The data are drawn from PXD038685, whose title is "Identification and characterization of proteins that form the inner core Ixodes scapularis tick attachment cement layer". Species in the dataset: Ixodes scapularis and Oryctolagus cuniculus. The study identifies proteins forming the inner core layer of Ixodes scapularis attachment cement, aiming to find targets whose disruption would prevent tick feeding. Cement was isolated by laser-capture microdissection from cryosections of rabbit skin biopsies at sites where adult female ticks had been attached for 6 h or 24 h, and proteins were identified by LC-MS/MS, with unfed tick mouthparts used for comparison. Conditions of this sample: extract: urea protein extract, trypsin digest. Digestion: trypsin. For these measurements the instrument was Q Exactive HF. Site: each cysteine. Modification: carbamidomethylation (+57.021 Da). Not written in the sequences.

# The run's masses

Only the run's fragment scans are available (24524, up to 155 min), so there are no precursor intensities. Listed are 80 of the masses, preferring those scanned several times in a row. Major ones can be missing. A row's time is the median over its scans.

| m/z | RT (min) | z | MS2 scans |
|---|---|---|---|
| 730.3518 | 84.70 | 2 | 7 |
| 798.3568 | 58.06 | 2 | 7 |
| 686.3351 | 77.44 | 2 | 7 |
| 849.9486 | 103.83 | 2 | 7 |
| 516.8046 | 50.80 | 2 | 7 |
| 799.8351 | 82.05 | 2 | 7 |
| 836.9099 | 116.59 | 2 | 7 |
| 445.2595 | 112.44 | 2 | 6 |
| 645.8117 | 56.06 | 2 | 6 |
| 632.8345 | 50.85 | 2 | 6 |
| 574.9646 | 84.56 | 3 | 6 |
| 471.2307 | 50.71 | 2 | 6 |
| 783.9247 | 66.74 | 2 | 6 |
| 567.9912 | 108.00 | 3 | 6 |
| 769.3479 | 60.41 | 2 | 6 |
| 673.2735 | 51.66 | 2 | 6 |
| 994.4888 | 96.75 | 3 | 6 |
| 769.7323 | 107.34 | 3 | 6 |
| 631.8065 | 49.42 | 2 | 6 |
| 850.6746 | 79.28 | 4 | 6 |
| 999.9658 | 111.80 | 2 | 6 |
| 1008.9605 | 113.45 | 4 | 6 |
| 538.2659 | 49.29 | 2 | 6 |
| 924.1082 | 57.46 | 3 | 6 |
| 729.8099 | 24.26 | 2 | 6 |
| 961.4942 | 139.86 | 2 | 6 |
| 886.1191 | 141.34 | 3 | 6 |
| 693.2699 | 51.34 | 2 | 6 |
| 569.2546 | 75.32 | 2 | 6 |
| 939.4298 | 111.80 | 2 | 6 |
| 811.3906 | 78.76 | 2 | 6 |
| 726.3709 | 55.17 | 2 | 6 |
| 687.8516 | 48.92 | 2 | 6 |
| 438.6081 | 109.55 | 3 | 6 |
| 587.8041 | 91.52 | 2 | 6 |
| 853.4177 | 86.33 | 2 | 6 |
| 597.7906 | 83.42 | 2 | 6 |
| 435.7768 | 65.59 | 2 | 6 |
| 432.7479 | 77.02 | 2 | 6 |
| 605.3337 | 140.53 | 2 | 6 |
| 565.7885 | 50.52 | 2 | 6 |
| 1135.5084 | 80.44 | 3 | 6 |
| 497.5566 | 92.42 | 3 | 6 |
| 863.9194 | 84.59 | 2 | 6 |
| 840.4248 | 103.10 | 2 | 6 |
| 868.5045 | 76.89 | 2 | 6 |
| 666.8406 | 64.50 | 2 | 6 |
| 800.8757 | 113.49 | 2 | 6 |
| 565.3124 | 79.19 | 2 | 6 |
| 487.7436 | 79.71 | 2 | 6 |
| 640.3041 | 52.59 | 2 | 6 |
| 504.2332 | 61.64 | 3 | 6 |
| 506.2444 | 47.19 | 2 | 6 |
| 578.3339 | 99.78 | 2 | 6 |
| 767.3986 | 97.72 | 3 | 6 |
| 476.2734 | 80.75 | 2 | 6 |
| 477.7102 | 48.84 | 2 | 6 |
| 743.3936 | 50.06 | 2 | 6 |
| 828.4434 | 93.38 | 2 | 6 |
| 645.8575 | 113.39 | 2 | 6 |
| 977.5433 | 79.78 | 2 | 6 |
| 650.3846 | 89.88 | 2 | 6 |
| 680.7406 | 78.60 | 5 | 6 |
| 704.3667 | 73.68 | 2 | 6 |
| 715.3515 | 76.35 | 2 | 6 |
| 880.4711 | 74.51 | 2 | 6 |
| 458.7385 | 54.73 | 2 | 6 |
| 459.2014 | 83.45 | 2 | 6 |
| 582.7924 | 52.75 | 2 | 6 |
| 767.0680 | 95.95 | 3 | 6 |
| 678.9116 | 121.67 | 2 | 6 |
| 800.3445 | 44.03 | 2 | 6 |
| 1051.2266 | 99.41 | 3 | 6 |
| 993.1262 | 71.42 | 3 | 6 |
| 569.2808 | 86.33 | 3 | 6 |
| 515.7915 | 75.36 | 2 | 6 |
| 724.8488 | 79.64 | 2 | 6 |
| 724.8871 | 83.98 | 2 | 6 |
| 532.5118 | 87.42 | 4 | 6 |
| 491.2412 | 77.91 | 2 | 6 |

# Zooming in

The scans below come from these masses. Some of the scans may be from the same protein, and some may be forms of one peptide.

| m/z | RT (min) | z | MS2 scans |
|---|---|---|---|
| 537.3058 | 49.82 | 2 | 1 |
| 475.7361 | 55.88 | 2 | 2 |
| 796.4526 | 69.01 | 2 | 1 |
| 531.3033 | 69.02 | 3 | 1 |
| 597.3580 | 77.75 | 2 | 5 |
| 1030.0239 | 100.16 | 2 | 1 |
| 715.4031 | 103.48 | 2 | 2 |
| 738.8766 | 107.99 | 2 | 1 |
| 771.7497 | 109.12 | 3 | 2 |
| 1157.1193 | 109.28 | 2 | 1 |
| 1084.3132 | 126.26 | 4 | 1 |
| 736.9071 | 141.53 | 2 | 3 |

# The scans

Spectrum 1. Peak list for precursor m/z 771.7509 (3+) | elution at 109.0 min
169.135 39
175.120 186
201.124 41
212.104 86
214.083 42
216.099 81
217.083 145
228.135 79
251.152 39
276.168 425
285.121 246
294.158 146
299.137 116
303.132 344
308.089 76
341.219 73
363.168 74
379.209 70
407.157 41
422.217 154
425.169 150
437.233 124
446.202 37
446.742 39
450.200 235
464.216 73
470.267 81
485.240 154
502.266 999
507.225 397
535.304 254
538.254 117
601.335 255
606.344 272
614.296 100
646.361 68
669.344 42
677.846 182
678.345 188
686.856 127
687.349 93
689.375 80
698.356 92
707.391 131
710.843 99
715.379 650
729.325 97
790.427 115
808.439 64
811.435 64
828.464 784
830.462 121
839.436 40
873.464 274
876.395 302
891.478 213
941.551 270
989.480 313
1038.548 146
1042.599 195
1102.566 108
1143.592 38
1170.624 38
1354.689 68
Likeliest peptide: [+43.0058]-LHQLATTTFSQTLLNVPETR
Confidence in the match: 0.85
Identified fragments:
y4 502.27
y7 828.46
y6 715.38
y2 276.17
b5 606.34
y8 941.55
y5 601.34
b4 535.30
b8-H2O 891.48
y9 1042.60
b12-NH3^2 678.35
y1 175.12
b12-H2O^2 677.85
b3 422.22
y4-NH3 485.24
b2 294.16
b9-H2O 1038.55
b6 707.39
b12^2 686.86
b7-H2O 790.43
y6-NH3 698.36
internal SQ 216.10
b6-H2O 689.38
internal LN 228.14
internal FSQ 363.17
internal LLN 341.22
internal TFSQ 464.22
b12-H2O 1354.69
y7-NH3 811.44
b7 808.44
b10 1143.59

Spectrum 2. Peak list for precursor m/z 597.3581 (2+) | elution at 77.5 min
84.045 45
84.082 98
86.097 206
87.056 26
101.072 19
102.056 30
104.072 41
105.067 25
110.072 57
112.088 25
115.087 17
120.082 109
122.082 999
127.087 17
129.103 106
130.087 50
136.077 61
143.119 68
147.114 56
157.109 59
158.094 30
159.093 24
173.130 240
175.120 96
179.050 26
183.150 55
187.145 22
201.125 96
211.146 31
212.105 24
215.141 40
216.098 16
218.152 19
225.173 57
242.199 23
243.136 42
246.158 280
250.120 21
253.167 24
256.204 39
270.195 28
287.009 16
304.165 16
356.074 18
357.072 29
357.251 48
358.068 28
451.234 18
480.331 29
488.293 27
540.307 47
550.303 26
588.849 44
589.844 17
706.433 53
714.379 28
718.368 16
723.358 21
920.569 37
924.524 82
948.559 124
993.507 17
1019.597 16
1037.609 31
Likeliest peptide: RIPLPELEAR
Confidence in the match: 0.99
Identified fragments:
y2 246.16
imm. L/I 86.10
b8 948.56
y1 175.12
y8 924.52
y1-H2O 157.11
b6 706.43
imm. E-H2O 84.05
parent-NH3^2 588.85
a8 920.57
y9 1037.61
imm. E 102.06
y1-NH3 158.09
b4 480.33
b2 270.20
y6 714.38
y4 488.29
imm. R-NH3 112.09
b2-NH3 253.17
a2 242.20
b9 1019.60

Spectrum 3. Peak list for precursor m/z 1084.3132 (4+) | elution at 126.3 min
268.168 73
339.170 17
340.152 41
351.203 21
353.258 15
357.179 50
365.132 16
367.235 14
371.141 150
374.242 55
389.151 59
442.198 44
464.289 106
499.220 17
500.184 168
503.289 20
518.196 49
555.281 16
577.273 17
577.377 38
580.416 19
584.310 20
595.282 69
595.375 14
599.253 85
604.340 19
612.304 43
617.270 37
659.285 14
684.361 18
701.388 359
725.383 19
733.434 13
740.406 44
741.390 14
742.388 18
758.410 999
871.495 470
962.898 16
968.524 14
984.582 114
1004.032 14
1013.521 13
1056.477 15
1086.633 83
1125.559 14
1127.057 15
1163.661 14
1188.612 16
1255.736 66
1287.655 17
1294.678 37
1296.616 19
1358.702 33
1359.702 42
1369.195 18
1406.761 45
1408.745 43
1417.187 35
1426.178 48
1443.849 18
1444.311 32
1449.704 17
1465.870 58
Likeliest peptide: EMQEVETNLQEVVFDHLHSVAFQGTPLGLTILGPTENIK
Confidence in the match: 0.90
Identified fragments:
y7 758.41
y8 871.50
y6 701.39
b4-H2O 500.18
b3-H2O 371.14
y9 984.58
b5-H2O 599.25
internal PLG 268.17
y12 1255.74
b3 389.15
y14 1465.87
y3 374.24
internal QEV 357.18
b4 518.20
b25-H2O^2 1426.18
y7-H2O 740.41
internal PTEN 442.20
b5 617.27
y6^2 351.20
y4 503.29
y5 604.34
y6-NH3 684.36
internal QEV-H2O 339.17
internal PTENI 555.28
b9-H2O 1056.48
y7-NH3 741.39
y14^2 733.43

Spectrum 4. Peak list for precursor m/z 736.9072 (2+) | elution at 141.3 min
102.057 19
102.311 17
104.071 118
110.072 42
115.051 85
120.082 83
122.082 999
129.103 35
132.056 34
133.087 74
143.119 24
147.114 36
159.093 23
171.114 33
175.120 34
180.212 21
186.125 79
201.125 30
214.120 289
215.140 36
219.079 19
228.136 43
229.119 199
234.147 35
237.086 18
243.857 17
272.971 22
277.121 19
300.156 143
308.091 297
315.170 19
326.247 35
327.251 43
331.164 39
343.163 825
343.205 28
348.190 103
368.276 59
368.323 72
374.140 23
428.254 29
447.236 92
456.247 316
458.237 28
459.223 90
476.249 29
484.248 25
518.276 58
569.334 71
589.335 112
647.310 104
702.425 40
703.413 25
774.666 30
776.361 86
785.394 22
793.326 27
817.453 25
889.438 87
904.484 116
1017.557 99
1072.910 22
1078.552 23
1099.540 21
Likeliest peptide: [+43.0058]-AVEILSDILQNSK
Confidence in the match: 0.90
Identified fragments:
b3 343.16
b4 456.25
b2 214.12
internal VE 229.12
y8 904.48
y5 589.34
y3 348.19
y9 1017.56
y4-NH3 459.22
b1 115.05
a2 186.13
b5 569.33
y6 702.43
y3-NH3 331.16
y1 147.11
y2 234.15
y1-H2O 129.10
internal LS 201.13
a4 428.25
y4 476.25
y4-H2O 458.24
y7 817.45
imm. E 102.06
a3 315.17

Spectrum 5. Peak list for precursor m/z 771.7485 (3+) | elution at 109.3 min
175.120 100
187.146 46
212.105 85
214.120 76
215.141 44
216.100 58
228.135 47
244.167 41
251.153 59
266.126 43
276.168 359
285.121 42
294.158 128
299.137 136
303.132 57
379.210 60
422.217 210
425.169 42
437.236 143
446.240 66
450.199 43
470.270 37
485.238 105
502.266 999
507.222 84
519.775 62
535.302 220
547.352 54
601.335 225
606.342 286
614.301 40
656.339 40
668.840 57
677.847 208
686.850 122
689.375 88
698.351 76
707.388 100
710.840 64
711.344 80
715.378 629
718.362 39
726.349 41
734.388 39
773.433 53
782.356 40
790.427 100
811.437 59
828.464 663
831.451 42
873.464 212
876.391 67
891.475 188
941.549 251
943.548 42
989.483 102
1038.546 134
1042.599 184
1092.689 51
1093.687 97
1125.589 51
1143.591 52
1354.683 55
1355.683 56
The same precursor as scan 1 and at about the same time. Recurring here: that scan's y1, y2, y4, y5, y6, y7, y8 and y9.
Likeliest peptide: [+43.0058]-LHQLATTTFSQTLLNVPETR
Confidence in the match: 0.80
Identified fragments:
y4 502.27
y7 828.46
y6 715.38
y2 276.17
b5 606.34
y8 941.55
y5 601.34
b4 535.30
b3 422.22
b12-H2O^2 677.85
b8-H2O 891.48
y9 1042.60
b9-H2O 1038.55
b2 294.16
b12^2 686.85
y4-NH3 485.24
y1 175.12
b6 707.39
b7-H2O 790.43
b6-H2O 689.38
y6-NH3 698.35
internal NV 214.12
b8-H2O^2 446.24
b9-H2O^2 519.78
internal HQL 379.21
y7-NH3 811.44
internal SQ 216.10
b12-H2O 13C 1355.68
b12-H2O 1354.68
b10 1143.59
internal LN 228.14
internal TL-CO 187.15
internal TL 215.14
internal HQ 266.13
b13-H2O^2 734.39

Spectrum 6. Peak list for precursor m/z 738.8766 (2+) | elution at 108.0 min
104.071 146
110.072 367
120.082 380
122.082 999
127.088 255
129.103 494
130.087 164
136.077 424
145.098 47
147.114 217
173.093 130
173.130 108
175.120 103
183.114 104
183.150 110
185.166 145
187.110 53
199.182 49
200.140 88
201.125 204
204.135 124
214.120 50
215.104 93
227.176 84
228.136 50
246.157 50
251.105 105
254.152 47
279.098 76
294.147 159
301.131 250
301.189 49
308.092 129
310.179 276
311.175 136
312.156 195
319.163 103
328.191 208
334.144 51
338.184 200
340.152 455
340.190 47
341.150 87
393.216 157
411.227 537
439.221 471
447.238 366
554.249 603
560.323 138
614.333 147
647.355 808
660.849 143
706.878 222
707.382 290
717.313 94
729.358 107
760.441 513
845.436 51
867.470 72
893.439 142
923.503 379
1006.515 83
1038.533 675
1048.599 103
Likeliest peptide: [-17.0265]-QDLVDYISLHYK
Confidence in the match: 0.99
Identified fragments:
y5 647.36
y8 1038.53
b5 554.25
a4 411.23
y6 760.44
y1-H2O 129.10
b4 439.22
b3 340.15
imm. Y 136.08
y7 923.50
imm. H 110.07
y3 447.24
y2 310.18
internal HY 301.13
y1 147.11
internal DLV 328.19
internal IS 201.13
internal SLH 338.18
a3 312.16
y1-NH3 130.09
y4 560.32
internal IS-CO 173.13
internal DY-CO 251.11
internal IS-H2O 183.11
b6 717.31
internal VD 215.10
internal DY 279.10
internal VD-CO 187.11

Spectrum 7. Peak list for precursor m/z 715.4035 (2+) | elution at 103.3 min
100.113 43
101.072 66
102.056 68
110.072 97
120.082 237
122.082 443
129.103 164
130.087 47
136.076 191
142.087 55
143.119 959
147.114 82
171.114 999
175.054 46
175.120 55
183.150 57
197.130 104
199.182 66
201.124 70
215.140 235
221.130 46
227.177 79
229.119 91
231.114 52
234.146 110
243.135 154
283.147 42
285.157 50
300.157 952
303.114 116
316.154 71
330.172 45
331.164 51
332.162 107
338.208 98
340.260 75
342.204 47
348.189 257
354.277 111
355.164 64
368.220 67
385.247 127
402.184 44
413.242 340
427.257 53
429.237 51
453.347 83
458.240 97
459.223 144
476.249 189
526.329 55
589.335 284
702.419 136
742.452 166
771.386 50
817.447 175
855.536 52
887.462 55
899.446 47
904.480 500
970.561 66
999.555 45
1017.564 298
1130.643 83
Against scan 4, this peptide measures about 43.01 Da lighter. The peaks in common include that scan's y2, y3, y4, y5, y6, y7, y8 and y9. Moved by the same mass: scan 4's b2 to 171.11, b3 to 300.16, b4 to 413.24, b5 to 526.33.
Likeliest peptide: AVEILSDILQNSK
Confidence in the match: 0.99
Identified fragments:
b2 171.11
a2 143.12
b3 300.16
y8 904.48
b4 413.24
y9 1017.56
y5 589.34
y3 348.19
internal EI-CO 215.14
y4 476.25
y7 817.45
y1-H2O 129.10
internal EI 243.14
y4-NH3 459.22
y6 702.42
a4 385.25
y2 234.15
y4-H2O 458.24
internal VE 229.12
y10 1130.64
y1 147.11
internal IL 227.18
internal LSD 316.15
internal LS 201.12
imm. E 102.06
internal IL-CO 199.18
imm. Q 101.07
b5 526.33
internal ILSD 429.24
y3-NH3 331.16
y1-NH3 130.09
internal VEI 342.20
y9-H2O 999.56

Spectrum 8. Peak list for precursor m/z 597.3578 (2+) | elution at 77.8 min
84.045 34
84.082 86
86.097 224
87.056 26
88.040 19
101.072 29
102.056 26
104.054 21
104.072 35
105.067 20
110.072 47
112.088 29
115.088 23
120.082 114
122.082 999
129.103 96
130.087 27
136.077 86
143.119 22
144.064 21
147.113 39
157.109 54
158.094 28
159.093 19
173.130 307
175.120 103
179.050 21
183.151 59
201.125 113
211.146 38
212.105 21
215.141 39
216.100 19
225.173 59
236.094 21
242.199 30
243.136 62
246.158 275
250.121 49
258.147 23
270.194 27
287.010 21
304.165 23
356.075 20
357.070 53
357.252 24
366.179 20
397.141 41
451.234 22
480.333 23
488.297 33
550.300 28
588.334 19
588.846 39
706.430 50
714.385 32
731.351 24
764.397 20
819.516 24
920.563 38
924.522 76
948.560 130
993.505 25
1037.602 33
The same precursor as scan 2 and at about the same time. Recurring here: scan 2's b4, b6, b8, y1, y2, y6, y8 and y9.
Likeliest peptide: RIPLPELEAR
Confidence in the match: 0.99
Identified fragments:
y2 246.16
imm. L/I 86.10
b8 948.56
y1 175.12
y8 924.52
y1-H2O 157.11
b6 706.43
parent-NH3^2 588.85
a8 920.56
imm. E-H2O 84.05
y9 1037.60
y6 714.39
a2 242.20
imm. R-NH3 112.09
y1-NH3 158.09
b2 270.19
imm. E 102.06
b7 819.52
b4 480.33

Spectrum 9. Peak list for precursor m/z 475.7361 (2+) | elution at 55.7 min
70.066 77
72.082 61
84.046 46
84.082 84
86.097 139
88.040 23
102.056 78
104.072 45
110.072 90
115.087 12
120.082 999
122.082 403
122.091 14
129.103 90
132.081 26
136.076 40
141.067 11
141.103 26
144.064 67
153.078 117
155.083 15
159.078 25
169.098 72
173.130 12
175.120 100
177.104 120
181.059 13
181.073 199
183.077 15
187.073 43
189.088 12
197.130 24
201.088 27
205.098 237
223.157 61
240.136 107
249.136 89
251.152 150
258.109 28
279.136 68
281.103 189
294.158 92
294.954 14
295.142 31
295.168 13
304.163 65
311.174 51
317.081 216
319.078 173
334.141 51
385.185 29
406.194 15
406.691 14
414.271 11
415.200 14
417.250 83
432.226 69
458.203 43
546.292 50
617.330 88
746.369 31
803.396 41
Likeliest peptide: FGEAEIER
Confidence in the match: 0.99
Identified fragments:
imm. F 120.08
b2 205.10
imm. L/I 86.10
a2 177.10
y1 175.12
y5 617.33
y3 417.25
imm. E 102.06
y2 304.16
b3 334.14
y4 546.29
imm. E-H2O 84.05
y7 803.40
y6 746.37
internal GEA 258.11

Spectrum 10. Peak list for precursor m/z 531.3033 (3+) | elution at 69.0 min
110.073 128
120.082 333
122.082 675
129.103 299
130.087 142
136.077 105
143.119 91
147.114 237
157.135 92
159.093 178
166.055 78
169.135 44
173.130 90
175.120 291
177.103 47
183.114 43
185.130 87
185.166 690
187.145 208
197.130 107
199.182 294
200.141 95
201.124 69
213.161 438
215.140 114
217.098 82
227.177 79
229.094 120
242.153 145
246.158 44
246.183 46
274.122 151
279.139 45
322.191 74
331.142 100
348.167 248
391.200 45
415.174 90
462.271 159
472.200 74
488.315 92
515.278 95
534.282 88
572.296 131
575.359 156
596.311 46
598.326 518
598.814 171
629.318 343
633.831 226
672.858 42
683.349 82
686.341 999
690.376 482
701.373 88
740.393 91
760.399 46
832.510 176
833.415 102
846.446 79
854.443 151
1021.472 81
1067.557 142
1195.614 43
Likeliest peptide: IVLAGAGGVNHDELVK
Confidence in the match: 0.99
Identified fragments:
a2 185.17
y14^2 690.38
b2 213.16
y1-H2O 129.10
y1 147.11
y13^2 633.83
y7 854.44
internal LAG 242.15
y1-NH3 130.09
y10 1067.56
imm. H 110.07
y4 488.32
y6 740.39
y10^2 534.28
y2 246.18
y12 1195.61

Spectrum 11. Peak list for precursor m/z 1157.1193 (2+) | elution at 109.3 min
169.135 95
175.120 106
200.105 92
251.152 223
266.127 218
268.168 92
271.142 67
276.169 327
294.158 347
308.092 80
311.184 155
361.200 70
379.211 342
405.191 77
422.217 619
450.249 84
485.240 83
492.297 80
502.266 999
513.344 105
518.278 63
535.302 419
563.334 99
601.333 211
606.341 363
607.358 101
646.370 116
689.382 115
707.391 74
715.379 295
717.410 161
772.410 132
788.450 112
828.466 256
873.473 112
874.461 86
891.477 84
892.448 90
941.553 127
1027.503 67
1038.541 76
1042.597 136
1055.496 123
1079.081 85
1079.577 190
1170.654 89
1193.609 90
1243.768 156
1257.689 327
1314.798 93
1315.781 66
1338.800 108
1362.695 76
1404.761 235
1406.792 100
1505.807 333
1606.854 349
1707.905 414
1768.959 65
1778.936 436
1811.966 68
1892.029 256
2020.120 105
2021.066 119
Same neutral mass as scan 1, at another charge and at about the same time. Recurring here: scan 1's y1, y2, y4, y5, y6, y7, y8 and y9.
Likeliest peptide: [+43.0058]-LHQLATTTFSQTLLNVPETR
Confidence in the match: 0.90
Identified fragments:
y4 502.27
b3 422.22
y16 1778.94
b4 535.30
y15 1707.91
b5 606.34
y14 1606.85
b2 294.16
internal HQL 379.21
y13 1505.81
y2 276.17
y11 1257.69
y6 715.38
y17 1892.03
y7 828.47
y12 1404.76
internal HQ 266.13
y5 601.33
y19^2 13C 1079.58
y9 1042.60
y8 941.55
b18-NH3 2021.07
b6-H2O 689.38
y1 175.12
y10 1170.65
y19^2 1079.08
b8-H2O 891.48
internal HQLA 450.25
y4-NH3 485.24
b3-NH3 405.19
b9-H2O 1038.54
b6 707.39
b16 1811.97
b4-NH3 518.28

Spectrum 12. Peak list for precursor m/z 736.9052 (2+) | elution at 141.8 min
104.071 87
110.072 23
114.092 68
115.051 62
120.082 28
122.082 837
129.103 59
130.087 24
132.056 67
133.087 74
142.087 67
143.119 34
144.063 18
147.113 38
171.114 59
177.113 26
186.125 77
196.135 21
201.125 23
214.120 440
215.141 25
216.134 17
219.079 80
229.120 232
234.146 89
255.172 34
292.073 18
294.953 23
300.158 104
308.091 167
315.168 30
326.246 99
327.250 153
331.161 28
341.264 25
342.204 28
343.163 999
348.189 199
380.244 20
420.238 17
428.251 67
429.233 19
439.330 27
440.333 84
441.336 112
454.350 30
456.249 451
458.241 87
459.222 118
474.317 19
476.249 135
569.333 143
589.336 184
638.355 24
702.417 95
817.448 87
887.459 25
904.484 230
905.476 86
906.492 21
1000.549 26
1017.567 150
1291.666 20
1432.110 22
Same precursor as scan 4. The peaks in common include that scan's y2, y3, y4, y5, y6, y7, y8 and y9.
Likeliest peptide: [+43.0058]-AVEILSDILQNSK
Confidence in the match: 0.90
Identified fragments:
b3 343.16
b4 456.25
b2 214.12
internal VE 229.12
y8 904.48
y3 348.19
y5 589.34
y9 1017.57
b5 569.33
y4 476.25
y4-NH3 459.22
y6 702.42
y2 234.15
y4-H2O 458.24
y7 817.45
a2 186.13
a4 428.25
b1 115.05
y1-H2O 129.10
y1 147.11
a3 315.17
internal VEI 342.20
y3-NH3 331.16
y9-NH3 1000.55
y8-NH3 887.46
b6-H2O 638.36
y1-NH3 130.09
internal LS 201.13
y2-H2O 216.13

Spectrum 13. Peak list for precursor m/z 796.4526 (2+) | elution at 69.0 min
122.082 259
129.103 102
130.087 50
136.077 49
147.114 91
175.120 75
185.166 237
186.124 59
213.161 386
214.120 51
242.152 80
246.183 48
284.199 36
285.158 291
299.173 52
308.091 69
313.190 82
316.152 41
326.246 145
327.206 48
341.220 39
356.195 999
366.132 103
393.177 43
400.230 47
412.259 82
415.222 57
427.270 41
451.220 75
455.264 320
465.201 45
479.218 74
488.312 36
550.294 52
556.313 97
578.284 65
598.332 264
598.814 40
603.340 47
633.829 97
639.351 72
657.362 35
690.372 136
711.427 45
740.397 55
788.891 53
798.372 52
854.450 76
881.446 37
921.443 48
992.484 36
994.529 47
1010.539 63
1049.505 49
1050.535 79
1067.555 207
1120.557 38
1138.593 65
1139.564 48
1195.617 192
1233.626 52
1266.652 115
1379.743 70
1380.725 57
The same neutral mass as scan 10, at another charge and at about the same time. Recurring here: scan 10's y2, y4, y6, y7, y10, y12, y13^2 and y14^2.
Likeliest peptide: IVLAGAGGVNHDELVK
Confidence in the match: 0.99
Identified fragments:
b2 213.16
internal AGGV 285.16
a2 185.17
y10 1067.56
y12 1195.62
b3 326.25
y14^2 690.37
y13 1266.65
y1-H2O 129.10
y13^2 633.83
y1 147.11
internal LAGA 313.19
internal LAG 242.15
y10-NH3 1050.54
y7 854.45
y14 1379.74
y11 1138.59
y9 1010.54
y6 740.40
b13 1233.63
internal GGV 214.12
y1-NH3 130.09
y2 246.18
y5 603.34
internal VLAG 341.22
y4 488.31
internal VLA 284.20

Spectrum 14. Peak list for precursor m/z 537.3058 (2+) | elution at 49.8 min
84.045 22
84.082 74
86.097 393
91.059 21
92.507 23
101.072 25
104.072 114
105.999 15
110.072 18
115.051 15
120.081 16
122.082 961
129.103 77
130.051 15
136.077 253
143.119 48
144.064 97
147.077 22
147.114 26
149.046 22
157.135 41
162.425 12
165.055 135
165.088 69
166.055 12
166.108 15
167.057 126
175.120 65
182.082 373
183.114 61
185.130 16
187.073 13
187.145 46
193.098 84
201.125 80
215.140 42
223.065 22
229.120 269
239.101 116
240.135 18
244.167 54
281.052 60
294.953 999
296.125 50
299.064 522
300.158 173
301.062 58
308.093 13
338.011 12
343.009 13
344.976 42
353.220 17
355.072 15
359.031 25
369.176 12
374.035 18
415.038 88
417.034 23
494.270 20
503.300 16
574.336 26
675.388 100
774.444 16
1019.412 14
Likeliest peptide: IDAVTAQTVR
Confidence in the match: 0.99
Identified fragments:
imm. L/I 86.10
b2 229.12
b3 300.16
y6 675.39
a2 201.13
y1 175.12
y5 574.34
imm. Q 101.07
imm. Q-NH3 84.05
y4 503.30
y7 774.44

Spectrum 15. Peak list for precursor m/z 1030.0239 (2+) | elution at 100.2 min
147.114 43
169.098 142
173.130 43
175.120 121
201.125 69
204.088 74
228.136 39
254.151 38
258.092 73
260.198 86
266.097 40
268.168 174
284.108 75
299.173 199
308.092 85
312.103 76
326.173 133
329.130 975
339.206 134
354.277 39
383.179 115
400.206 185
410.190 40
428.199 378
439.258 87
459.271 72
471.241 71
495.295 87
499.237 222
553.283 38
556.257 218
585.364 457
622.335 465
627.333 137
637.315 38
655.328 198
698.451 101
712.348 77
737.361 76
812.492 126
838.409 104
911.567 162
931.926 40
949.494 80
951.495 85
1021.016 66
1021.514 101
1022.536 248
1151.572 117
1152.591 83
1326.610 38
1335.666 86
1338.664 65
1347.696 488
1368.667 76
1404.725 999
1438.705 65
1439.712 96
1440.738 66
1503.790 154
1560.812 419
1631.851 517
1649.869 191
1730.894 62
Likeliest peptide: CPAVAGVGPVEALTDYANVR
Confidence in the match: 0.99
Identified fragments:
y13 1404.73
b3 329.13
y16 1631.85
y12 1347.70
y5 622.34
y15 1560.81
b4 428.20
y9 1022.54
b5 499.24
b6 556.26
internal AVAG 299.17
b7 655.33
a4 400.21
internal PAV 268.17
y14 1503.79
internal PA 169.10
a7 627.33
internal PAVA 339.21
internal PVE 326.17
y1 175.12
y10 1151.57
y7 838.41
parent-NH3^2 1021.51
internal PAVAGV 495.30
y8 951.50
b8 712.35
y6 737.36
b2 258.09
y4 459.27
a5 471.24
parent-H2O^2 1021.02
b4-H2O 410.19
internal VAG 228.14
internal VGP 254.15
b7-H2O 637.32

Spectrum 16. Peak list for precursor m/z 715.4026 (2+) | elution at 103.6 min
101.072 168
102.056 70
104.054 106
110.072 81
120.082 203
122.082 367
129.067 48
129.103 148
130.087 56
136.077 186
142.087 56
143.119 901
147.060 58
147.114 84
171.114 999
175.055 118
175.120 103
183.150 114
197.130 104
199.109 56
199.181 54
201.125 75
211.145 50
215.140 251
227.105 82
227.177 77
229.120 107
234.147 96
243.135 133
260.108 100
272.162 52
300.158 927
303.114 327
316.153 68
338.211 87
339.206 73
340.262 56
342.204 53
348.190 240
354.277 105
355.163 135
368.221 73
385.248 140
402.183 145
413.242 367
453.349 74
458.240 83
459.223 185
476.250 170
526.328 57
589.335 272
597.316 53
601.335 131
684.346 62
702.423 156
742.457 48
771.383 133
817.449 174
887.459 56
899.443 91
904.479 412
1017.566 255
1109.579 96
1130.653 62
The same precursor as scan 7 and at about the same time. Shared peaks include that scan's y3, y4, y5, y6, y7, y8, y9 and y10.
Likeliest peptide: AVEILSDILQNSK
Confidence in the match: 0.99
Identified fragments:
b2 171.11
b3 300.16
a2 143.12
y8 904.48
b4 413.24
y5 589.34
y9 1017.57
internal EI-CO 215.14
y3 348.19
y4-NH3 459.22
y7 817.45
y4 476.25
imm. Q 101.07
y6 702.42
y1-H2O 129.10
a4 385.25
internal EI 243.14
internal VE 229.12
y2 234.15
y1 147.11
y4-H2O 458.24
internal IL 227.18
internal LS 201.13
imm. E 102.06
internal LSD 316.15
y10 1130.65
b5 526.33
y8-NH3 887.46
y1-NH3 130.09
internal IL-CO 199.18
internal VEI 342.20
a3 272.16

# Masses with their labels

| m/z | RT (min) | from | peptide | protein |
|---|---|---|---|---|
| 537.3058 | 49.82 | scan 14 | IDAVTAQTVR | Mitochondrial-processing peptidase subunit beta (B7P573) |
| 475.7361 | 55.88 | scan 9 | FGEAEIER | Mitochondrial-processing peptidase subunit beta (B7P573) |
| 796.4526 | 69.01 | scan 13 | IVLAGAGGVNHDELVK | Mitochondrial-processing peptidase subunit beta (B7P573) |
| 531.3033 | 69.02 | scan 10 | IVLAGAGGVNHDELVK | Mitochondrial-processing peptidase subunit beta (B7P573) |
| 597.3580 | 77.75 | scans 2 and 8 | RIPLPELEAR | Mitochondrial-processing peptidase subunit beta (B7P573) |
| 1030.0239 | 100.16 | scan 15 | CPAVAGVGPVEALTDYANVR | Mitochondrial-processing peptidase subunit beta (B7P573) |
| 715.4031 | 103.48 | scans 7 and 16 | AVEILSDILQNSK | Mitochondrial-processing peptidase subunit beta (B7P573) |
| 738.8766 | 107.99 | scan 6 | [-17.0265]-QDLVDYISLHYK | Mitochondrial-processing peptidase subunit beta (B7P573) |
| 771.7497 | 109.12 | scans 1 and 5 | [+43.0058]-LHQLATTTFSQTLLNVPETR | Mitochondrial-processing peptidase subunit beta (B7P573) |
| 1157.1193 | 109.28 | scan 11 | [+43.0058]-LHQLATTTFSQTLLNVPETR | Mitochondrial-processing peptidase subunit beta (B7P573) |
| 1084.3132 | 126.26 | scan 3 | EMQEVETNLQEVVFDHLHSVAFQGTPLGLTILGPTENIK | Mitochondrial-processing peptidase subunit beta (B7P573) |
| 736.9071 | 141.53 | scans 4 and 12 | [+43.0058]-AVEILSDILQNSK | Mitochondrial-processing peptidase subunit beta (B7P573) |

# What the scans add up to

- Scans 1, 2, 3, 4, 6, 7, 8, 9, 10, 11, 12, 13, 14, 15 and 16: 9 peptides of Mitochondrial-processing peptidase subunit beta (8024783, B7P573). These scans cover residues 26-45, 139-159, 167-205, 210-221, 225-240, 422-441 and 452-471 of its 479 residues. Scan 5 may belong here too.